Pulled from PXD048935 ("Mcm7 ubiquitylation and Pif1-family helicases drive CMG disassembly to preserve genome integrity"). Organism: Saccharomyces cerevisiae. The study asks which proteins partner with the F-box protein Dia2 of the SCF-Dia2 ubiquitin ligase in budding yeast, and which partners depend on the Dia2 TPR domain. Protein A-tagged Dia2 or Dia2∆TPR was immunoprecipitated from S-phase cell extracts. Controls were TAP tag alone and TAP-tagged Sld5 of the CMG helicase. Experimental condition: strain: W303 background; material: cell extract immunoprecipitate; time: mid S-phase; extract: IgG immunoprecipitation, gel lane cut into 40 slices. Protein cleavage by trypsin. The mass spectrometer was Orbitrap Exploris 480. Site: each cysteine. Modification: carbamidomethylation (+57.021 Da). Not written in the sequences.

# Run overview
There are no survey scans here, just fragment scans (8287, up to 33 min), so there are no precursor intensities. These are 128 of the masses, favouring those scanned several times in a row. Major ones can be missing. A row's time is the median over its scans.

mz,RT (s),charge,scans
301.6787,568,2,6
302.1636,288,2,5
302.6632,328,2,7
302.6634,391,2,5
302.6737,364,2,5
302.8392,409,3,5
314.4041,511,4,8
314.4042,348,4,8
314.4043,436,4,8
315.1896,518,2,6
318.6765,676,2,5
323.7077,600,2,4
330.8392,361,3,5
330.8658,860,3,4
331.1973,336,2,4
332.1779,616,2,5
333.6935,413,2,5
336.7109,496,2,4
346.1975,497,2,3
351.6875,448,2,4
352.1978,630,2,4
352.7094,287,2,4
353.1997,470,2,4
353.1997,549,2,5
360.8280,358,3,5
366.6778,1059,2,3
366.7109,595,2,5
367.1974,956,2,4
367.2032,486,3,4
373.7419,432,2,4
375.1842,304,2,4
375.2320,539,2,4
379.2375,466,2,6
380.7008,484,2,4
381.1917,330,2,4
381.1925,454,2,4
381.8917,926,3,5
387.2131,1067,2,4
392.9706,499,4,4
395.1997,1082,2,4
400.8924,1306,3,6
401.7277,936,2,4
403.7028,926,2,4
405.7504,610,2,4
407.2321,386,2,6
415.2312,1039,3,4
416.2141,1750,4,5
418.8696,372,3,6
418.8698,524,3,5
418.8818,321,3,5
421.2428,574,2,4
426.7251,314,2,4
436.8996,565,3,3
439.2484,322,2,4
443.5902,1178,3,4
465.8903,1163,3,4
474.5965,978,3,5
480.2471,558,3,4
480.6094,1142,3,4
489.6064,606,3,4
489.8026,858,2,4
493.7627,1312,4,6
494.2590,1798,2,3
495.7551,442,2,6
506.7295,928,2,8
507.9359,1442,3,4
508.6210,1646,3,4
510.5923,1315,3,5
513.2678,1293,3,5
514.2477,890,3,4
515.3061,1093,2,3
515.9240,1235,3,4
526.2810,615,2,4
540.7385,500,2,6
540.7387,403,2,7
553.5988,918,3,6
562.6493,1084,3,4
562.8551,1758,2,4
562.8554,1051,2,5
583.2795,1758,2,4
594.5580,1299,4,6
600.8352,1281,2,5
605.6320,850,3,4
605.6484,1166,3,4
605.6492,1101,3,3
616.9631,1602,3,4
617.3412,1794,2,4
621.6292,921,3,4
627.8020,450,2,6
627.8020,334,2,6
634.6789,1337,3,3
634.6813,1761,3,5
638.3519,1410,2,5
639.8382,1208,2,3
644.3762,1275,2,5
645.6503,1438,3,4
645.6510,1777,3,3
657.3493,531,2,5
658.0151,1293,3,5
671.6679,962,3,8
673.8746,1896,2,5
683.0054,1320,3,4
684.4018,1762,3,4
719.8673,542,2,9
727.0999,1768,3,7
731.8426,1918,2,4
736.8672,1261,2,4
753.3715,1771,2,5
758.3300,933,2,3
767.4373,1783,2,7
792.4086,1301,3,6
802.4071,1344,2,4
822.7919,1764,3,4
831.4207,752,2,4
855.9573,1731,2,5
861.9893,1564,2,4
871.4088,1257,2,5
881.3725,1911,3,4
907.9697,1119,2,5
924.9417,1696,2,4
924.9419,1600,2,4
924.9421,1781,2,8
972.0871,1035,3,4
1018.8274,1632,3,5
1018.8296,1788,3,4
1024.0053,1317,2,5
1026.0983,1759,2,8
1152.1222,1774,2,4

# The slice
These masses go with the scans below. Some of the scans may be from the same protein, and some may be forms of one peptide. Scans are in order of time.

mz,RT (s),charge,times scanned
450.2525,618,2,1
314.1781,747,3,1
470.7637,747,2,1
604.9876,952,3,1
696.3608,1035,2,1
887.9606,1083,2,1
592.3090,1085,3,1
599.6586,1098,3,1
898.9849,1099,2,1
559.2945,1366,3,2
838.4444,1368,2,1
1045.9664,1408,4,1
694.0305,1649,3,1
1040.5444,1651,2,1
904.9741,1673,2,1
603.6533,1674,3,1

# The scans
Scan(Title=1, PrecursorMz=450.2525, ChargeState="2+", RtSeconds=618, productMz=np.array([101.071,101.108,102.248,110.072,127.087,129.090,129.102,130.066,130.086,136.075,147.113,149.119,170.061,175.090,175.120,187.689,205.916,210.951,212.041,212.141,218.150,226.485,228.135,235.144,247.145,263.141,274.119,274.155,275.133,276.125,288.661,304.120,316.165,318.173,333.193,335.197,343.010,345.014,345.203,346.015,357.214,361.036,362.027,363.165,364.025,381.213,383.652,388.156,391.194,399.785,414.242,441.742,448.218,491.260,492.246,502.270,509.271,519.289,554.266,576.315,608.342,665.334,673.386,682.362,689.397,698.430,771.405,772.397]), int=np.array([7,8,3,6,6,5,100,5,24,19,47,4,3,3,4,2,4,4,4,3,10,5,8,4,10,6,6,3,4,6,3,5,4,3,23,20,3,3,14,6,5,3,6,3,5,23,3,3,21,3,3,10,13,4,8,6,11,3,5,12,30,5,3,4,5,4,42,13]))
Identified fragments:
ion	m/z
y1-H2O+	129.102
y1+	147.113
y6+	771.405
y5+	608.342
y1-NH3+	130.086
y3+	381.213
imm(Y)	136.075
y4+	509.271
p-NH3++	441.742
y2+	218.150
a1+	101.108
y4-NH3+	492.246
imm(Q)	101.071
b4-NH3+	502.270
b5-NH3+	665.334
y4-H2O+	491.260
b5+	682.362
internal QYA	363.165
b4+	519.289
b2-H2O+	274.155
Shortlist:
1. KYVQYAK - 0.99
From: DNA replication licensing factor MCM3 (MCM3, P24279)

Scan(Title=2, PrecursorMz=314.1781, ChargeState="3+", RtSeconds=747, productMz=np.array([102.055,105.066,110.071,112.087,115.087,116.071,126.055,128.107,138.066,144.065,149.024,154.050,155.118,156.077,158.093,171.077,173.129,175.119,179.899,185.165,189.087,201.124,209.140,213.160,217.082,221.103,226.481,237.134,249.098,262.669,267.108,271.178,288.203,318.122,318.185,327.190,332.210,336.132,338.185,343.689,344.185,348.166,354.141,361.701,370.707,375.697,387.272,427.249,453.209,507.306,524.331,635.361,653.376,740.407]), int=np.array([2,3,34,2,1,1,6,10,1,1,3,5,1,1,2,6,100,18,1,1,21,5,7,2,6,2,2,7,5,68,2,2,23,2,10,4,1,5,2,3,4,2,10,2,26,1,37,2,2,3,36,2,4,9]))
Identified fragments:
ion	m/z
a2+	173.129
y4++	262.669
y3+	387.272
y4+	524.331
imm(H)	110.071
y6++	370.707
y2+	288.203
internal SE-CO	189.087
y1+	175.119
internal SEH	354.141
y5-H2O++	318.185
y6+	740.407
internal HV	237.134
internal HV-CO	209.140
internal SE	217.082
internal SEH-H2O	336.132
internal EH-H2O	249.098
b2+	201.124
y5+	653.376
y5++	327.190
y4-NH3+	507.306
internal EH	267.108
imm(E)	102.055
internal SEHV	453.209
y2-NH3+	271.178
y6-H2O++	361.701
y1-NH3+	158.093
y7++	427.249
y5-H2O+	635.361
internal VL	213.160
imm(R-NH3)	112.087
internal VL-CO	185.165
Shortlist:
1. SISEHVLR - 0.99
From: DNA replication licensing factor MCM3 (MCM3, P24279)

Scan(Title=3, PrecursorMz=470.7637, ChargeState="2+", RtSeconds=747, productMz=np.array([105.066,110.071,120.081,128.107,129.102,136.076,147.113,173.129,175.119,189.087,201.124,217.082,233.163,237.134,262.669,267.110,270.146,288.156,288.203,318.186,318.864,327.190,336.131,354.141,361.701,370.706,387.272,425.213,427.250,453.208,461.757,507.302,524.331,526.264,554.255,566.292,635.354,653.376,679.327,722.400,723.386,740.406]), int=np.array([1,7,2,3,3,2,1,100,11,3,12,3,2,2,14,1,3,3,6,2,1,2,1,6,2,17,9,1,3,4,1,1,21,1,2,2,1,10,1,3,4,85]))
The same neutral mass as scan 2, at another charge and at about the same time. Recurring here: scan 2's y3+, y4+, y4++, y5+, y5++, y6+, y6++ and y7++.
Identified fragments:
ion	m/z
a2+	173.129
y6+	740.406
y4+	524.331
y6++	370.706
y4++	262.669
b2+	201.124
y1+	175.119
y5+	653.376
y3+	387.272
imm(H)	110.071
internal SEH	354.141
y2+	288.203
y6-NH3+	723.386
internal SEHV	453.208
y7++	427.250
y6-H2O+	722.400
internal SE-CO	189.087
b3+	288.156
internal SE	217.082
b3-H2O+	270.146
y5-H2O++	318.186
internal HV	237.134
b5+	554.255
y5++	327.190
y6-H2O++	361.701
y4-NH3+	507.302
a5+	526.264
internal SEH-H2O	336.131
internal EH	267.110
p-H2O++	461.757
Shortlist:
1. SISEHVLR - 0.99
From: DNA replication licensing factor MCM3 (MCM3, P24279)

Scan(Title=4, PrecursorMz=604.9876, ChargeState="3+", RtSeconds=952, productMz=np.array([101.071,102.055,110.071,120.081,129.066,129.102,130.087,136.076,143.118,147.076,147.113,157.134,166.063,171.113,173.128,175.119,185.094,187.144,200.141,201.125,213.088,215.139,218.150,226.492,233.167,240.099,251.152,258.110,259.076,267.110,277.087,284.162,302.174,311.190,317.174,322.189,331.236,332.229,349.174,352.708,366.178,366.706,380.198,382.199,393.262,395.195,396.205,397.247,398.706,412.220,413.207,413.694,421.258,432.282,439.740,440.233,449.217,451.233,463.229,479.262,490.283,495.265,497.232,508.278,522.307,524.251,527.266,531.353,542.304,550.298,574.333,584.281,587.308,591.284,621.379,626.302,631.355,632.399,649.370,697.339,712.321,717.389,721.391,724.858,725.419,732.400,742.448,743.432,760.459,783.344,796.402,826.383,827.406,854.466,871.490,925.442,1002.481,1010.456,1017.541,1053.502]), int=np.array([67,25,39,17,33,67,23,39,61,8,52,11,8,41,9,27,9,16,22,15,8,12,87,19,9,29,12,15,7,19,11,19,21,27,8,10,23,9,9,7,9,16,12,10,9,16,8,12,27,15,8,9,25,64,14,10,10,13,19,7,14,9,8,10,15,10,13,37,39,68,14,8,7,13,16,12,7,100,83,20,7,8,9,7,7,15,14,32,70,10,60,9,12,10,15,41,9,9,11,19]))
Identified fragments:
ion	m/z
y6+	632.399
y2+	218.150
b6+	649.370
y7+	760.459
b5+	550.298
y1-H2O+	129.102
imm(Q)	101.071
y4+	432.282
a2+	143.118
b7+	796.402
y1+	147.113
b2+	171.113
b8+	925.442
imm(H)	110.071
y5+	531.353
y7-NH3+	743.432
internal EQ-H2O	240.099
b7++	398.706
b4+	421.258
imm(E)	102.055
y3+	331.236
y1-NH3+	130.087
y2-H2O+	200.141
internal TVT	302.174
b9+	1053.502
internal HE	267.110
b8++	463.229
internal TVT-H2O	284.162
internal TI-CO	187.144
internal EQ	258.110
a5+	522.307
y2-NH3+	201.125
y8-NH3+	871.490
b7-CH4SO+	732.400
y7-H2O+	742.448
b10++	591.284
internal AIHE	451.233
internal TI	215.139
internal IH	251.152
internal M[+15.9949]E	277.087
internal AIH	322.189
internal HEV	366.178
a4+	393.262
b6-H2O+	631.355
internal M[+15.9949]E-H2O	259.076
internal IHEV	479.262
Shortlist:
1. VAIHEVM[+15.9949]EQQTVTIAK - 0.99
From: DNA replication licensing factor MCM3 (MCM3, P24279)

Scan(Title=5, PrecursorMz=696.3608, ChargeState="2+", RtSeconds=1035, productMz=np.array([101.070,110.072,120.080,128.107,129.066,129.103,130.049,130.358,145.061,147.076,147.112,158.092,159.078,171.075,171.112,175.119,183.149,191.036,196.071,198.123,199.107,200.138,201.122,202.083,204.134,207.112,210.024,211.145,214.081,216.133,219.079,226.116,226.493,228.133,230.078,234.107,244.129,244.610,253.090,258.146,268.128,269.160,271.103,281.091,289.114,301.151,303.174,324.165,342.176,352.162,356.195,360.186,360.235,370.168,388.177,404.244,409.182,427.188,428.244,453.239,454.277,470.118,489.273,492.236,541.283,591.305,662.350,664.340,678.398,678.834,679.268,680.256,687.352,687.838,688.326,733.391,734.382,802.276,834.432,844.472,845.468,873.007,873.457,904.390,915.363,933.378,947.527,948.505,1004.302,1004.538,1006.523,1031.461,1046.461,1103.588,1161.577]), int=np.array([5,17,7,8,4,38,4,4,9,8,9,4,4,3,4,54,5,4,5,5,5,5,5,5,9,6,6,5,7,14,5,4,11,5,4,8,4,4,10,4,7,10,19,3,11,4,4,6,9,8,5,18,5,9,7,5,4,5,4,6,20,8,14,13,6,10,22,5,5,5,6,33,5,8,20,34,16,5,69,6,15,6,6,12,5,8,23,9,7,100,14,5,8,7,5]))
Identified fragments:
ion	m/z
y10+	1004.538
y8+	834.432
y1+	175.119
y7+	733.391
y9+	947.527
y6+	662.350
b4-H2O+	271.103
a5+	360.186
y4+	492.236
b4+	289.114
y5+	591.305
b5-H2O+	370.168
b2+	145.061
p-NH3++	687.838
b3-H2O+	214.081
b5+	388.177
y11+	1103.588
b6-H2O+	427.188
internal VT	201.122
p-H2O++	687.352
internal SGV	244.129
y1-NH3+	158.092
internal GL	171.112
internal SGVG	301.151
Shortlist:
1. GSSGVGLTAAVTTDR - 0.99
From: DNA replication licensing factor MCM3 (MCM3, P24279)

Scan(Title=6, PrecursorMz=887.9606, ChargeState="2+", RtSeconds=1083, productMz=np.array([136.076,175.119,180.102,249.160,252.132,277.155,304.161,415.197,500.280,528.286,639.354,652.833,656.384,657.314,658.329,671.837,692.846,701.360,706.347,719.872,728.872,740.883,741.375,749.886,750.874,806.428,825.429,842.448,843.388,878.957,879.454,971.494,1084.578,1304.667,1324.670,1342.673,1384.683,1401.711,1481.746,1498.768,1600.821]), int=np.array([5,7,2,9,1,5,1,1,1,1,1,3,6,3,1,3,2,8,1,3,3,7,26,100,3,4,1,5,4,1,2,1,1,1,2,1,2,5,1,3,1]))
Identified fragments:
ion	m/z
y13++	749.886
y13-NH3++	741.375
a2+	249.160
y12++	701.360
y13-H2O++	740.883
y1+	175.119
y5+	656.384
y7+	842.448
imm(Y)	136.076
b2+	277.155
y12+	1401.711
y14++	806.428
y11++	652.833
y13+	1498.768
y12-NH3+	1384.683
p-NH3++	879.454
y12-NH3++	692.846
y13-NH3+	1481.746
y9+	1084.578
y7-NH3+	825.429
y8+	971.494
internal PPGY	415.197
p-H2O++	878.957
b5+	528.286
y2+	304.161
y5-NH3+	639.354
y11+	1304.667
Shortlist:
1. YLPPGYLEGEPVRER - 0.99
From: DNA replication licensing factor MCM3 (MCM3, P24279)

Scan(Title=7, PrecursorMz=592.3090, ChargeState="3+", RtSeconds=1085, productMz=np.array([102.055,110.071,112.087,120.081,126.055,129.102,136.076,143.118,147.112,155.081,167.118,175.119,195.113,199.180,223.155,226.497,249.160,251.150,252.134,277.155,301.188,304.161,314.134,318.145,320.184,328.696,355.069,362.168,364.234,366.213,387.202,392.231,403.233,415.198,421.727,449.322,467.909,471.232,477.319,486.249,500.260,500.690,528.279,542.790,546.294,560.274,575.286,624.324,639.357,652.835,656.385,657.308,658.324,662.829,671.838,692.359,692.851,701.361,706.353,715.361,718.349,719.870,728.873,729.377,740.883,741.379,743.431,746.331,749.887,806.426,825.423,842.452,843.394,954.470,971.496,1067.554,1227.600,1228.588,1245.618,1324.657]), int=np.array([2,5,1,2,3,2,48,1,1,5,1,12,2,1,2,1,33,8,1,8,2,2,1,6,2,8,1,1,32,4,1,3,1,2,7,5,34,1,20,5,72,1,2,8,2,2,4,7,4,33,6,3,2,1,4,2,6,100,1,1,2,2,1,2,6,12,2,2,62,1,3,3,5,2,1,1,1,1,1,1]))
Same neutral mass as scan 6, in a different charge state and at about the same time. The peaks in common include scan 6's y2+, y5+, y7+, y8+, y11++, y12++, y13++ and y14++.
Identified fragments:
ion	m/z
y12++	701.361
y13+++	500.260
y13++	749.887
imm(Y)	136.076
y12+++	467.909
a2+	249.160
y11++	652.835
y1+	175.119
y13-NH3++	741.379
b2+	277.155
y9++	542.790
y5++	328.696
y7++	421.727
y10++	624.324
y12-NH3++	692.851
y13-H2O++	740.883
y5+	656.385
internal PGY	318.145
y8++	486.249
internal PG	155.081
y5-NH3+	639.357
y7+	842.452
y7-NH3+	825.423
y5-NH3++	320.184
internal PPGY	415.198
imm(E)	102.055
b5+	528.279
y8-NH3+	954.470
y12-H2O++	692.359
internal PP	195.113
internal PGYLE	560.274
y2+	304.161
y8+	971.496
internal PP-CO	167.118
imm(R-NH3)	112.087
y9-NH3+	1067.554
internal PPG	252.134
y14++	806.426
Shortlist:
1. YLPPGYLEGEPVRER - 0.99
From: DNA replication licensing factor MCM3 (MCM3, P24279)

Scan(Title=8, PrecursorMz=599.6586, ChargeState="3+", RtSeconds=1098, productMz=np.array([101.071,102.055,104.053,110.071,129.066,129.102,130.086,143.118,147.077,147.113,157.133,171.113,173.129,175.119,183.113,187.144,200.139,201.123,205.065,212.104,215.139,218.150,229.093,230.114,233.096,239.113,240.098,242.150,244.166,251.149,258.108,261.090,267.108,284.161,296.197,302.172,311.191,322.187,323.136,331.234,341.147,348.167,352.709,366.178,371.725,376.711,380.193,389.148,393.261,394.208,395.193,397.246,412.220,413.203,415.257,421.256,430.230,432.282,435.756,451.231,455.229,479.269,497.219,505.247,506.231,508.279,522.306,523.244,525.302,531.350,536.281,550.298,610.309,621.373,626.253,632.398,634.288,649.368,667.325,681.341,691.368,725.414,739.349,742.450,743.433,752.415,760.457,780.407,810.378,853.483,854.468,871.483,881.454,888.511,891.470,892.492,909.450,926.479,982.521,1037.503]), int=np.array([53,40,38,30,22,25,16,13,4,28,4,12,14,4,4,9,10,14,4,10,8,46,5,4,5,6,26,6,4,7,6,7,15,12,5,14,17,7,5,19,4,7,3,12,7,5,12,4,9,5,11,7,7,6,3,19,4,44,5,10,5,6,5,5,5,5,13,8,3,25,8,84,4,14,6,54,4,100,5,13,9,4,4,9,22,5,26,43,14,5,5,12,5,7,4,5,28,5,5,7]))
Relative to scan 4, this peptide measures about 15.99 Da lighter. The peaks in common include that scan's b6+, y1+, y2+, y3+, y4+, y5+, y6+ and y7+. Shifted by that mass, divided by the ion's charge: scan 4's b7+ to 780.407, b8+ to 909.450, b8++ to 455.229, b9+ to 1037.503.
Identified fragments:
ion	m/z
b6+	649.368
b5+	550.298
y6+	632.398
imm(Q)	101.071
y2+	218.150
y4+	432.282
b7+	780.407
imm(E)	102.055
imm(M)	104.053
imm(H)	110.071
y1+	147.113
b8+	909.450
internal EQ-H2O	240.098
y7+	760.457
y1-H2O+	129.102
y5+	531.350
y7-NH3+	743.433
b4+	421.256
y3+	331.234
y1-NH3+	130.086
internal HE	267.108
y2-NH3+	201.123
a6+	621.373
internal TVT	302.172
a2+	143.118
a5+	522.306
y8-NH3+	871.483
internal HEV	366.178
internal TVT-H2O	284.161
b2+	171.113
internal IHE	380.193
internal QT-H2O	212.104
internal AIHE	451.231
y2-H2O+	200.139
internal TI-CO	187.144
y7-H2O+	742.450
a4+	393.261
internal TI	215.139
internal IH	251.149
y8+	888.511
internal HEV-H2O	348.167
internal ME	261.090
b9+	1037.503
y7-H2O++	371.725
internal AIH	322.187
internal EQ	258.108
internal HE-CO	239.113
a7+	752.415
internal ME-CO	233.096
b8++	455.229
internal HEVM	497.219
a8+	881.454
y8-H2O++	435.756
internal QT	230.114
internal QTVT	430.230
internal MEQ	389.148
y4-NH3+	415.257
Shortlist:
1. VAIHEVMEQQTVTIAK - 0.99
From: DNA replication licensing factor MCM3 (MCM3, P24279)

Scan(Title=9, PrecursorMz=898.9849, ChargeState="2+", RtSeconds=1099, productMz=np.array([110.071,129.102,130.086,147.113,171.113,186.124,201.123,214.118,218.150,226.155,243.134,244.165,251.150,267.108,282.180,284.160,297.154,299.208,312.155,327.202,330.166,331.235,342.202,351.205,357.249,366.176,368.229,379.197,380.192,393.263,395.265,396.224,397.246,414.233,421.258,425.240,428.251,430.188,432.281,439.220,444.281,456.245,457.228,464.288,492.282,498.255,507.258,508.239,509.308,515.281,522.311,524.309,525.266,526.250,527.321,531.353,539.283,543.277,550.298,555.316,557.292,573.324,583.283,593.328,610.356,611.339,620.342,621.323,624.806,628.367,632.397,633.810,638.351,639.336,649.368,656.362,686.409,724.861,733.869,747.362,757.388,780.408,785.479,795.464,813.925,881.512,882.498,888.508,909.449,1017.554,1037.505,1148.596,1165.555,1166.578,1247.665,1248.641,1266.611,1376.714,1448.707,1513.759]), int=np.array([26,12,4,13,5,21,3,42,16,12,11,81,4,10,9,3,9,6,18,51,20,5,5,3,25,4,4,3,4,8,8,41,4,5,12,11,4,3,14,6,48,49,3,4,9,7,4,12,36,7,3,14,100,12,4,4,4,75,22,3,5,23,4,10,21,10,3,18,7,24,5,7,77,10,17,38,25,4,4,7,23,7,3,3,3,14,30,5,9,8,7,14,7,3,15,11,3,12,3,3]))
The same neutral mass as scan 8, in a different charge state and at about the same time. The peaks in common include scan 8's b9+, y1+, y2+, y3+, y4+, y5+, y6+ and y8+.
Identified fragments:
ion	m/z
imm(H)	110.071
y13++	757.388
b5+	550.298
b6+	649.368
y2+	218.150
y11+	1247.665
y10+	1148.596
y4+	432.281
y1+	147.113
y12+	1376.714
b4+	421.258
y1-H2O+	129.102
b8+	909.449
a4+	393.263
y9+	1017.554
b9+	1037.505
b11-H2O++	624.806
b7+	780.408
b10+	1165.555
b11++	633.810
y3+	331.235
b2+	171.113
y6+	632.397
y8+	888.508
b13-H2O++	724.861
y1-NH3+	130.086
b10++	583.283
b13++	733.869
y5+	531.353
y14++	813.925
b13-H2O+	1448.707
y2-NH3+	201.123
y13+	1513.759
b11+	1266.611
Shortlist:
1. VAIHEVMEQQTVTIAK - 0.99
From: DNA replication licensing factor MCM3 (MCM3, P24279)

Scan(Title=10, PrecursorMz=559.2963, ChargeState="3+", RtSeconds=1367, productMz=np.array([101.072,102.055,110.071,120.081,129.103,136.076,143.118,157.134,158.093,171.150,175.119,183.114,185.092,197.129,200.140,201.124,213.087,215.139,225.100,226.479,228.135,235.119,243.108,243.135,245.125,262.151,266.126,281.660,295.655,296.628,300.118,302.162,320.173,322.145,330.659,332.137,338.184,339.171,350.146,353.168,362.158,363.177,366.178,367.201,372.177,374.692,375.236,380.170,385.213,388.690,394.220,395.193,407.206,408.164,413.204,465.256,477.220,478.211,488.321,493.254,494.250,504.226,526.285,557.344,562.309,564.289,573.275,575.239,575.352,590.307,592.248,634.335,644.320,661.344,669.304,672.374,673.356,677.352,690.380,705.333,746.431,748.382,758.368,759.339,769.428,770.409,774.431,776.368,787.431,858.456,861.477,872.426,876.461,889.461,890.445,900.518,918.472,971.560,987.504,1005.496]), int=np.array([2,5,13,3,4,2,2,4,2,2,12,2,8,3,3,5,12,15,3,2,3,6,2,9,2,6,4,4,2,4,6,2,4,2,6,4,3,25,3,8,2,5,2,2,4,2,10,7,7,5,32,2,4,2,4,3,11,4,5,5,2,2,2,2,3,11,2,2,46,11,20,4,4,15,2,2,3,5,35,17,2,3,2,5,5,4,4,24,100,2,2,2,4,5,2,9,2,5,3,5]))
Identified fragments:
ion	m/z
y7+	787.431
y5+	575.352
y6+	690.380
y7++	394.220
b7+	776.368
b5+	592.248
b6+	705.333
internal PHQNIA	661.344
imm(H)	110.071
y1+	175.119
b2+	213.087
internal PHQNI	590.307
internal PHQN	477.220
y3+	375.236
y8+	900.518
a2+	185.092
b6++	353.168
y7-H2O++	385.213
internal HQN	380.170
internal PDS	300.118
internal PH	235.119
y2+	262.151
y7-H2O+	769.428
y4+	488.321
internal HQNI	493.254
b7++	388.690
internal SL	201.124
b8+	889.461
y9+	971.560
internal PHQ	363.177
b7-NH3+	759.339
b5++	296.628
y7-NH3+	770.409
internal HQ	266.126
internal LPDS	413.204
b3-H2O+	332.137
b3+	350.146
y6-NH3+	673.356
internal NI-CO	200.140
internal NI	228.135
y2-NH3+	245.125
y6-H2O+	672.374
y5-H2O+	557.344
y1-NH3+	158.093
imm(Q)	101.072
b8-NH3+	872.426
internal QN	243.108
internal PDSLL	526.285
internal SL-H2O	183.114
Shortlist:
1. DPHQNIALPDSLLSR - 0.99
From: DNA replication licensing factor MCM3 (MCM3, P24279)

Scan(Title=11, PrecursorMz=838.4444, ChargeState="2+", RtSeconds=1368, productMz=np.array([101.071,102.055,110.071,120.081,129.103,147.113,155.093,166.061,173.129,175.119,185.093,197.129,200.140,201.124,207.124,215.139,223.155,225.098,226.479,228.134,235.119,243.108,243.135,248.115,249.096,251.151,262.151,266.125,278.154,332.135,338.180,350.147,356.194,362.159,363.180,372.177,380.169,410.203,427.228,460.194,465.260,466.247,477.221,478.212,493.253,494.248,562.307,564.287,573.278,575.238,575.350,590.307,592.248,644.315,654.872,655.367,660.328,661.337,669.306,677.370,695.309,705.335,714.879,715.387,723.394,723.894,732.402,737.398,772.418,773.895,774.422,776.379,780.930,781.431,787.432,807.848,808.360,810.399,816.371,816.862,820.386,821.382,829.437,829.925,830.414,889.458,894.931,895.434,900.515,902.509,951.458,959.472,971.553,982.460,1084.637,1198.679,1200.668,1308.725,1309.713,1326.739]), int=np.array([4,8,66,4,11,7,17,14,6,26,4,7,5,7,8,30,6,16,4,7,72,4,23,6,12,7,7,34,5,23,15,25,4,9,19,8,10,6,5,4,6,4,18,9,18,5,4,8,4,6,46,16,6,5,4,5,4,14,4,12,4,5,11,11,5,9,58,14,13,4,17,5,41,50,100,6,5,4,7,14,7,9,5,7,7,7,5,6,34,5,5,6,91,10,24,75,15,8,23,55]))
Same neutral mass as scan 10, in a different charge state and at about the same time. Recurring here: that scan's b6+, b8+, y1+, y2+, y5+, y7+, y8+ and y9+.
Identified fragments:
ion	m/z
y7+	787.432
y9+	971.553
y11+	1198.679
internal PH	235.119
imm(H)	110.071
y13++	732.402
y12+	1326.739
y14++ M+1	781.431
y5+	575.350
y14++	780.930
y8+	900.515
internal HQ	266.125
y1+	175.119
b3+	350.147
y10+	1084.637
b3-H2O+	332.135
y12-NH3+	1309.713
internal PHQ	363.180
internal HQNI	493.253
internal PHQN	477.221
internal PHQNI	590.307
y14-NH3++	772.418
internal HQN	380.169
y13-NH3++	723.894
internal PH-CO	207.124
y12-H2O+	1308.725
p-NH3++	829.925
y2+	262.151
internal NI	228.134
b8+	889.458
internal SL	201.124
b5+	592.248
internal SL-CO	173.129
p-H2O++	829.437
internal QNIA	427.228
internal NI-CO	200.140
y13-H2O++	723.394
b6+	705.335
internal QN	243.108
y12-H2O++	654.872
b4-H2O+	460.194
imm(Q)	101.071
a2+	185.093
internal QNI	356.194
Shortlist:
1. DPHQNIALPDSLLSR - 0.99
From: DNA replication licensing factor MCM3 (MCM3, P24279)

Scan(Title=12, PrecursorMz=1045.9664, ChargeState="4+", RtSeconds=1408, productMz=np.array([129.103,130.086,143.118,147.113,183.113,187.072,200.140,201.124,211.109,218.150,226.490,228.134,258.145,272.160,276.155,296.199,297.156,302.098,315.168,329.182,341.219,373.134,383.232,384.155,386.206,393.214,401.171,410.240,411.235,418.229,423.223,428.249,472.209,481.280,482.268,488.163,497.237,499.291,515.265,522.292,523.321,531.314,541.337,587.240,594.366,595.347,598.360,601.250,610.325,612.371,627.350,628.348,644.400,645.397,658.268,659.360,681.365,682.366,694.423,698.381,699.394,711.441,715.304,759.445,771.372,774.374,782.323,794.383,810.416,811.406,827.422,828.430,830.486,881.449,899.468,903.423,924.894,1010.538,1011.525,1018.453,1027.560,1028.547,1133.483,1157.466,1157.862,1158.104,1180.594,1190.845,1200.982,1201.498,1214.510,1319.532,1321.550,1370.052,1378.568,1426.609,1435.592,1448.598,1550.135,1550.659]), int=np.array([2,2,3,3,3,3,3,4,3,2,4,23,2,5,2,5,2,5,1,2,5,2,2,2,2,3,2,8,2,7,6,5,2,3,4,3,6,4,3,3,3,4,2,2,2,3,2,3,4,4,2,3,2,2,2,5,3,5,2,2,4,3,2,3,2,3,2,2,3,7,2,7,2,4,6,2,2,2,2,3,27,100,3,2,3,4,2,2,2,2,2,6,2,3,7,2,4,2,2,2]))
Identified fragments:
ion	m/z
b2+	228.134
b4-H2O+	410.240
y25++	1378.568
y3+	423.223
y11+	1319.532
b3+	341.219
internal GED	302.098
y5+	659.360
internal SLA	272.160
b4+	428.249
y26++	1435.592
b6+	612.371
b6-NH3+	595.347
y4+	522.292
y8+	1018.453
a2+	200.140
b2-NH3+	211.109
y9+	1133.483
y25-NH3++	1370.052
y6+	774.374
y1+	147.113
b5-H2O+	523.321
b7+	711.441
y1-H2O+	129.103
internal ENE	373.134
y24-NH3++	1321.550
b6-H2O+	594.366
y32+++	1157.466
y12+	1448.598
b7-NH3+	694.423
internal NLS-H2O	297.156
b5+	541.337
y7+	903.423
y1-NH3+	130.086
y2-H2O+	258.145
b12-H2O+	1180.594
y22++	1200.982
y2+	276.155
internal NLS	315.168
Shortlist:
1. LNLSLAVGEDADINPEEHSNSGAGVENEGEDDEDHVFEK - 0.99
From: DNA replication licensing factor MCM3 (MCM3, P24279)

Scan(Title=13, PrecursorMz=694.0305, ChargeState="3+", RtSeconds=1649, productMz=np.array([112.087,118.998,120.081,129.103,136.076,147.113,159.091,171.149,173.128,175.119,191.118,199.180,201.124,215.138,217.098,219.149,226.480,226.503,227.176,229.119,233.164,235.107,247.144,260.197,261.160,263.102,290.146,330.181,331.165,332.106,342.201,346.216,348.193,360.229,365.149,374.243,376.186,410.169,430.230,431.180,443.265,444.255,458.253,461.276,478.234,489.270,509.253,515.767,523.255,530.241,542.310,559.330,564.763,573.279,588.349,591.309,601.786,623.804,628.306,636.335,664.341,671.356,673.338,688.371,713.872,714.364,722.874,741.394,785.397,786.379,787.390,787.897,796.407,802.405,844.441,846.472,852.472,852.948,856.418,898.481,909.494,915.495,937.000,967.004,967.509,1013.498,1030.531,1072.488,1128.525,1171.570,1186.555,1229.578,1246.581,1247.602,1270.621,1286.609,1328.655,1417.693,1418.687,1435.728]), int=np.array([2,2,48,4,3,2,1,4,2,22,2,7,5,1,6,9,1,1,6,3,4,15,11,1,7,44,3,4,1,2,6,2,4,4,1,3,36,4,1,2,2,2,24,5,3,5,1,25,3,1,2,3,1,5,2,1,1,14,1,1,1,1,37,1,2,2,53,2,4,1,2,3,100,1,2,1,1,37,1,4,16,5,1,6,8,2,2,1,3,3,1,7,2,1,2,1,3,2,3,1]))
Identified fragments:
ion	m/z
y13++	796.407
y12++	722.874
imm(F)	120.081
b2+	263.102
y11++	673.338
y14++	852.948
b3+	376.186
y8++	515.767
y7++	458.253
y1+	175.119
y15++	909.494
a2+	235.107
y10++	623.804
internal FV	247.144
internal FV-CO	219.149
y16++ M+1	967.509
internal LF	261.160
internal LL-CO	199.180
y10-NH3+	1229.578
y16++	967.004
internal LL	227.176
internal DLL	342.201
y7+	915.495
a4+	461.276
internal VT	201.124
y9++	573.279
b4+	489.270
internal LF-CO	233.164
a3+	348.193
internal LFV	360.229
y7-NH3+	898.481
y13-NH3++	787.897
internal DL	229.119
y4+	559.330
y9-NH3+	1128.525
internal LLF	374.243
y2+	290.146
y8+	1030.531
imm(R-NH3)	112.087
y14-NH3++	844.441
internal TDD	332.106
internal VTDD	431.180
y12-H2O++	713.872
y8-NH3+	1013.498
y12-NH3++	714.364
internal VT-CO	173.128
y5+	688.371
y9-NH3++	564.763
b5+	636.335
Shortlist:
1. FDLLFVVTDDINEIRDR - 0.99
From: DNA replication licensing factor MCM3 (MCM3, P24279)

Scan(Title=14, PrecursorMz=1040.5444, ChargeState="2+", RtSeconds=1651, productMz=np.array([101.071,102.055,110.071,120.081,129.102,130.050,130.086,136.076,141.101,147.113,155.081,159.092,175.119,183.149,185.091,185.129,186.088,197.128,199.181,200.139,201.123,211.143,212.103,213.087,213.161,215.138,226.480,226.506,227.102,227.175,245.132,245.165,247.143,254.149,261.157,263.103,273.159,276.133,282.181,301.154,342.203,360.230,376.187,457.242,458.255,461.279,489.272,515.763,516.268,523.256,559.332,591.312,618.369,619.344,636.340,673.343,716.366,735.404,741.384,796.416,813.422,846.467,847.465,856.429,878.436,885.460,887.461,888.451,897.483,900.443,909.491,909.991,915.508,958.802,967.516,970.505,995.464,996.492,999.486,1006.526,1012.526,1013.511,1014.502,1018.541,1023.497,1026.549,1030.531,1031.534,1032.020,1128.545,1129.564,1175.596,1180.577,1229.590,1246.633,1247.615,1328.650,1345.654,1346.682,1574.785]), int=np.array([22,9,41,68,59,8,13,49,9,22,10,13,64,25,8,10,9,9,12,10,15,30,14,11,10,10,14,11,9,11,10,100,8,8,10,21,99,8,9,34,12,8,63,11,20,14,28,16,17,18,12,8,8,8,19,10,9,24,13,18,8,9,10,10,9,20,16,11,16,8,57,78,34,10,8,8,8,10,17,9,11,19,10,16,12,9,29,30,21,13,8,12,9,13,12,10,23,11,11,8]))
The same neutral mass as scan 13, at another charge and at about the same time. The peaks in common include scan 13's y1+, y4+, y7+, y8+, y8++, y11++, y13++ and y15++.
Identified fragments:
ion	m/z
y15++ M+1	909.991
imm(F)	120.081
y1+	175.119
b3+	376.187
y15++	909.491
y7+	915.508
p-H2O++	1031.534
y8+	1030.531
b4+	489.272
b6+	735.404
y11-NH3+	1328.650
p-NH3++	1032.020
b2+	263.103
b5+	636.340
y8-NH3+	1013.511
y13++	796.416
y8++ M+1	516.268
b15-NH3++	887.461
y7-H2O+	897.483
y8++	515.763
a4+	461.279
y10-NH3+	1229.590
y9-NH3+	1128.545
internal DLL	342.203
y4+	559.332
y8-H2O+	1012.526
y11++	673.343
imm(E)	102.055
y13-NH3+	1574.785
internal LFV	360.230
Shortlist:
1. FDLLFVVTDDINEIRDR - 0.90
From: DNA replication licensing factor MCM3 (MCM3, P24279)

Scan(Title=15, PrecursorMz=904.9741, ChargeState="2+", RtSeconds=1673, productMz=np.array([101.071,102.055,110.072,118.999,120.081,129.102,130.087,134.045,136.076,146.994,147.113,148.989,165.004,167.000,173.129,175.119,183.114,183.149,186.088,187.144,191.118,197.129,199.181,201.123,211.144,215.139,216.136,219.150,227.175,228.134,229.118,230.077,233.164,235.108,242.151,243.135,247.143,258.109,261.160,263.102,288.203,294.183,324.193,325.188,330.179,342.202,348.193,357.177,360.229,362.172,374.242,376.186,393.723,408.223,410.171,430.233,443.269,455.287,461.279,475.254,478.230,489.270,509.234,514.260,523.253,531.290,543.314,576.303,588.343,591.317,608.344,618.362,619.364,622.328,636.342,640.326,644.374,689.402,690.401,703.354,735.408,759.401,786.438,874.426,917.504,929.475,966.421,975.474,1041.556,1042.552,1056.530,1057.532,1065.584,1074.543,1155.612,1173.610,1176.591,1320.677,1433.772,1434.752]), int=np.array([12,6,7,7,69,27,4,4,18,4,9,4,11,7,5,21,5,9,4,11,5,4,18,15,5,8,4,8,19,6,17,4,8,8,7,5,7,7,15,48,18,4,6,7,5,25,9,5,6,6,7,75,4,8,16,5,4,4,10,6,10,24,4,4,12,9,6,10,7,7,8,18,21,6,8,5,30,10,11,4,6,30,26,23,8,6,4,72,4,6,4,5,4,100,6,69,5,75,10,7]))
Against scan 13, the neutral mass is about 271.14 Da lighter. The peaks in common include scan 13's b2+, b3+, b4+, b5+ and y1+. Moved by the same mass: that scan's y7+ to 644.374 (y5+ here), y8+ to 759.401 (y6+ here).
Identified fragments:
ion	m/z
y9+	1074.543
b3+	376.186
y11+	1320.677
y8+	975.474
imm(F)	120.081
y10+	1173.610
b2+	263.102
y6+	759.401
y5+	644.374
internal DLL	342.202
b4+	489.270
y7+	874.426
y1+	175.119
internal LL	227.175
internal LL-CO	199.181
y2+	288.203
internal DL	229.118
internal VT	201.123
internal LF	261.160
y12+	1433.772
a4+	461.279
a3+	348.193
y4+	531.290
a5+	608.344
internal LF-CO	233.164
internal FV-CO	219.150
a2+	235.108
b5+	636.342
internal EI-CO	215.139
internal LLF	374.242
internal FV	247.143
internal LFV	360.229
b6+	735.408
imm(E)	102.055
internal IN	228.134
internal EI	243.135
y9-H2O+ M+1	1057.532
internal INE	357.177
internal VT-H2O	183.114
internal VT-CO	173.129
y9-H2O+	1056.530
y4-NH3+	514.260
Shortlist:
1. FDLLFVVTDDINEIR - 0.99
From: DNA replication licensing factor MCM3 (MCM3, P24279)

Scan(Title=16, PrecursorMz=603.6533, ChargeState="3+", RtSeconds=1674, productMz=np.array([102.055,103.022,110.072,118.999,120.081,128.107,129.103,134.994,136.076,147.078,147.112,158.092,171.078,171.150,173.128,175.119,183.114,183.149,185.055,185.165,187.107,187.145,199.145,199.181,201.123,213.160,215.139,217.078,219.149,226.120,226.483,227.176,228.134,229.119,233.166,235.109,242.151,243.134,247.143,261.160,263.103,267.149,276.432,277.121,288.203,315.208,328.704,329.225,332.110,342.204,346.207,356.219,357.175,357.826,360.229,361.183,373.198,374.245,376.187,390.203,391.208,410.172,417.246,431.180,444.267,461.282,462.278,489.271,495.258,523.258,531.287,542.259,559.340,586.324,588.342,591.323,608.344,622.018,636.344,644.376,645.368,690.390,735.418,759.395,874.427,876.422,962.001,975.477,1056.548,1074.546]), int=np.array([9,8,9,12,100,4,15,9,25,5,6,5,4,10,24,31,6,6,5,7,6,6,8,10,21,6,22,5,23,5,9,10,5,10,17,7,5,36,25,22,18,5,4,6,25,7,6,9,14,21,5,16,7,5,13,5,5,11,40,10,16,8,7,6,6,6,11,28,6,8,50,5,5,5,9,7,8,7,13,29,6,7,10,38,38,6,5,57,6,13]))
The same neutral mass as scan 15, in a different charge state and at about the same time. Shared peaks include scan 15's y1+, y2+, y4+, y5+, y6+, y7+, y8+ and y9+.
Identified fragments:
ion	m/z
imm(F)	120.081
y8+	975.477
y4+	531.287
b3+	376.187
y6+	759.395
y7+	874.427
internal EI	243.134
y1+	175.119
y5+	644.376
b4+	489.271
y2+	288.203
internal FV	247.143
internal VT-CO	173.128
internal FV-CO	219.149
internal LF	261.160
internal EI-CO	215.139
internal DLL	342.204
internal VT	201.123
b2+	263.103
internal LF-CO	233.166
internal TDD	332.110
b5+	636.344
y9+	1074.546
internal LFV	360.229
internal LLF	374.245
internal LL-CO	199.181
internal DL	229.119
internal LL	227.176
b6+	735.418
internal VV-CO	171.150
imm(E)	102.055
a5+	608.344
internal VV	199.145
a2+	235.109
y3+	417.246
internal INE	357.175
internal VT-H2O	183.114
y9-H2O+	1056.548
internal VTDD	431.180
y1-NH3+	158.092
internal IN	228.134
Shortlist:
1. FDLLFVVTDDINEIR - 0.99
From: DNA replication licensing factor MCM3 (MCM3, P24279)

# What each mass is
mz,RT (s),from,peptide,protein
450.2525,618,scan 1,KYVQYAK,MCM3
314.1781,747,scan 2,SISEHVLR,MCM3
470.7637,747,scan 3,SISEHVLR,MCM3
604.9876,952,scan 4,VAIHEVM[+15.9949]EQQTVTIAK,MCM3
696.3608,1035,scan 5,GSSGVGLTAAVTTDR,MCM3
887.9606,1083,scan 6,YLPPGYLEGEPVRER,MCM3
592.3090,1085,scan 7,YLPPGYLEGEPVRER,MCM3
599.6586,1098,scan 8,VAIHEVMEQQTVTIAK,MCM3
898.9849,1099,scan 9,VAIHEVMEQQTVTIAK,MCM3
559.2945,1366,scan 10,DPHQNIALPDSLLSR,MCM3
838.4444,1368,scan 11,DPHQNIALPDSLLSR,MCM3
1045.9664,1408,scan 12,LNLSLAVGEDADINPEEHSNSGAGVENEGEDDEDHVFEK,MCM3
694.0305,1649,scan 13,FDLLFVVTDDINEIRDR,MCM3
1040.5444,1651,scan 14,FDLLFVVTDDINEIRDR,MCM3
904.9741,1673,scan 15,FDLLFVVTDDINEIR,MCM3
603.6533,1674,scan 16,FDLLFVVTDDINEIR,MCM3

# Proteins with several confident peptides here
- Scans 1, 2, 3, 4, 5, 6, 7, 8, 9, 10, 11, 12, 13, 14, 15 and 16: 9 peptides of DNA replication licensing factor MCM3 (MCM3, P24279). These scans cover residues 436-450, 484-499, 528-567, 571-624 and 658-664 of its 971 residues.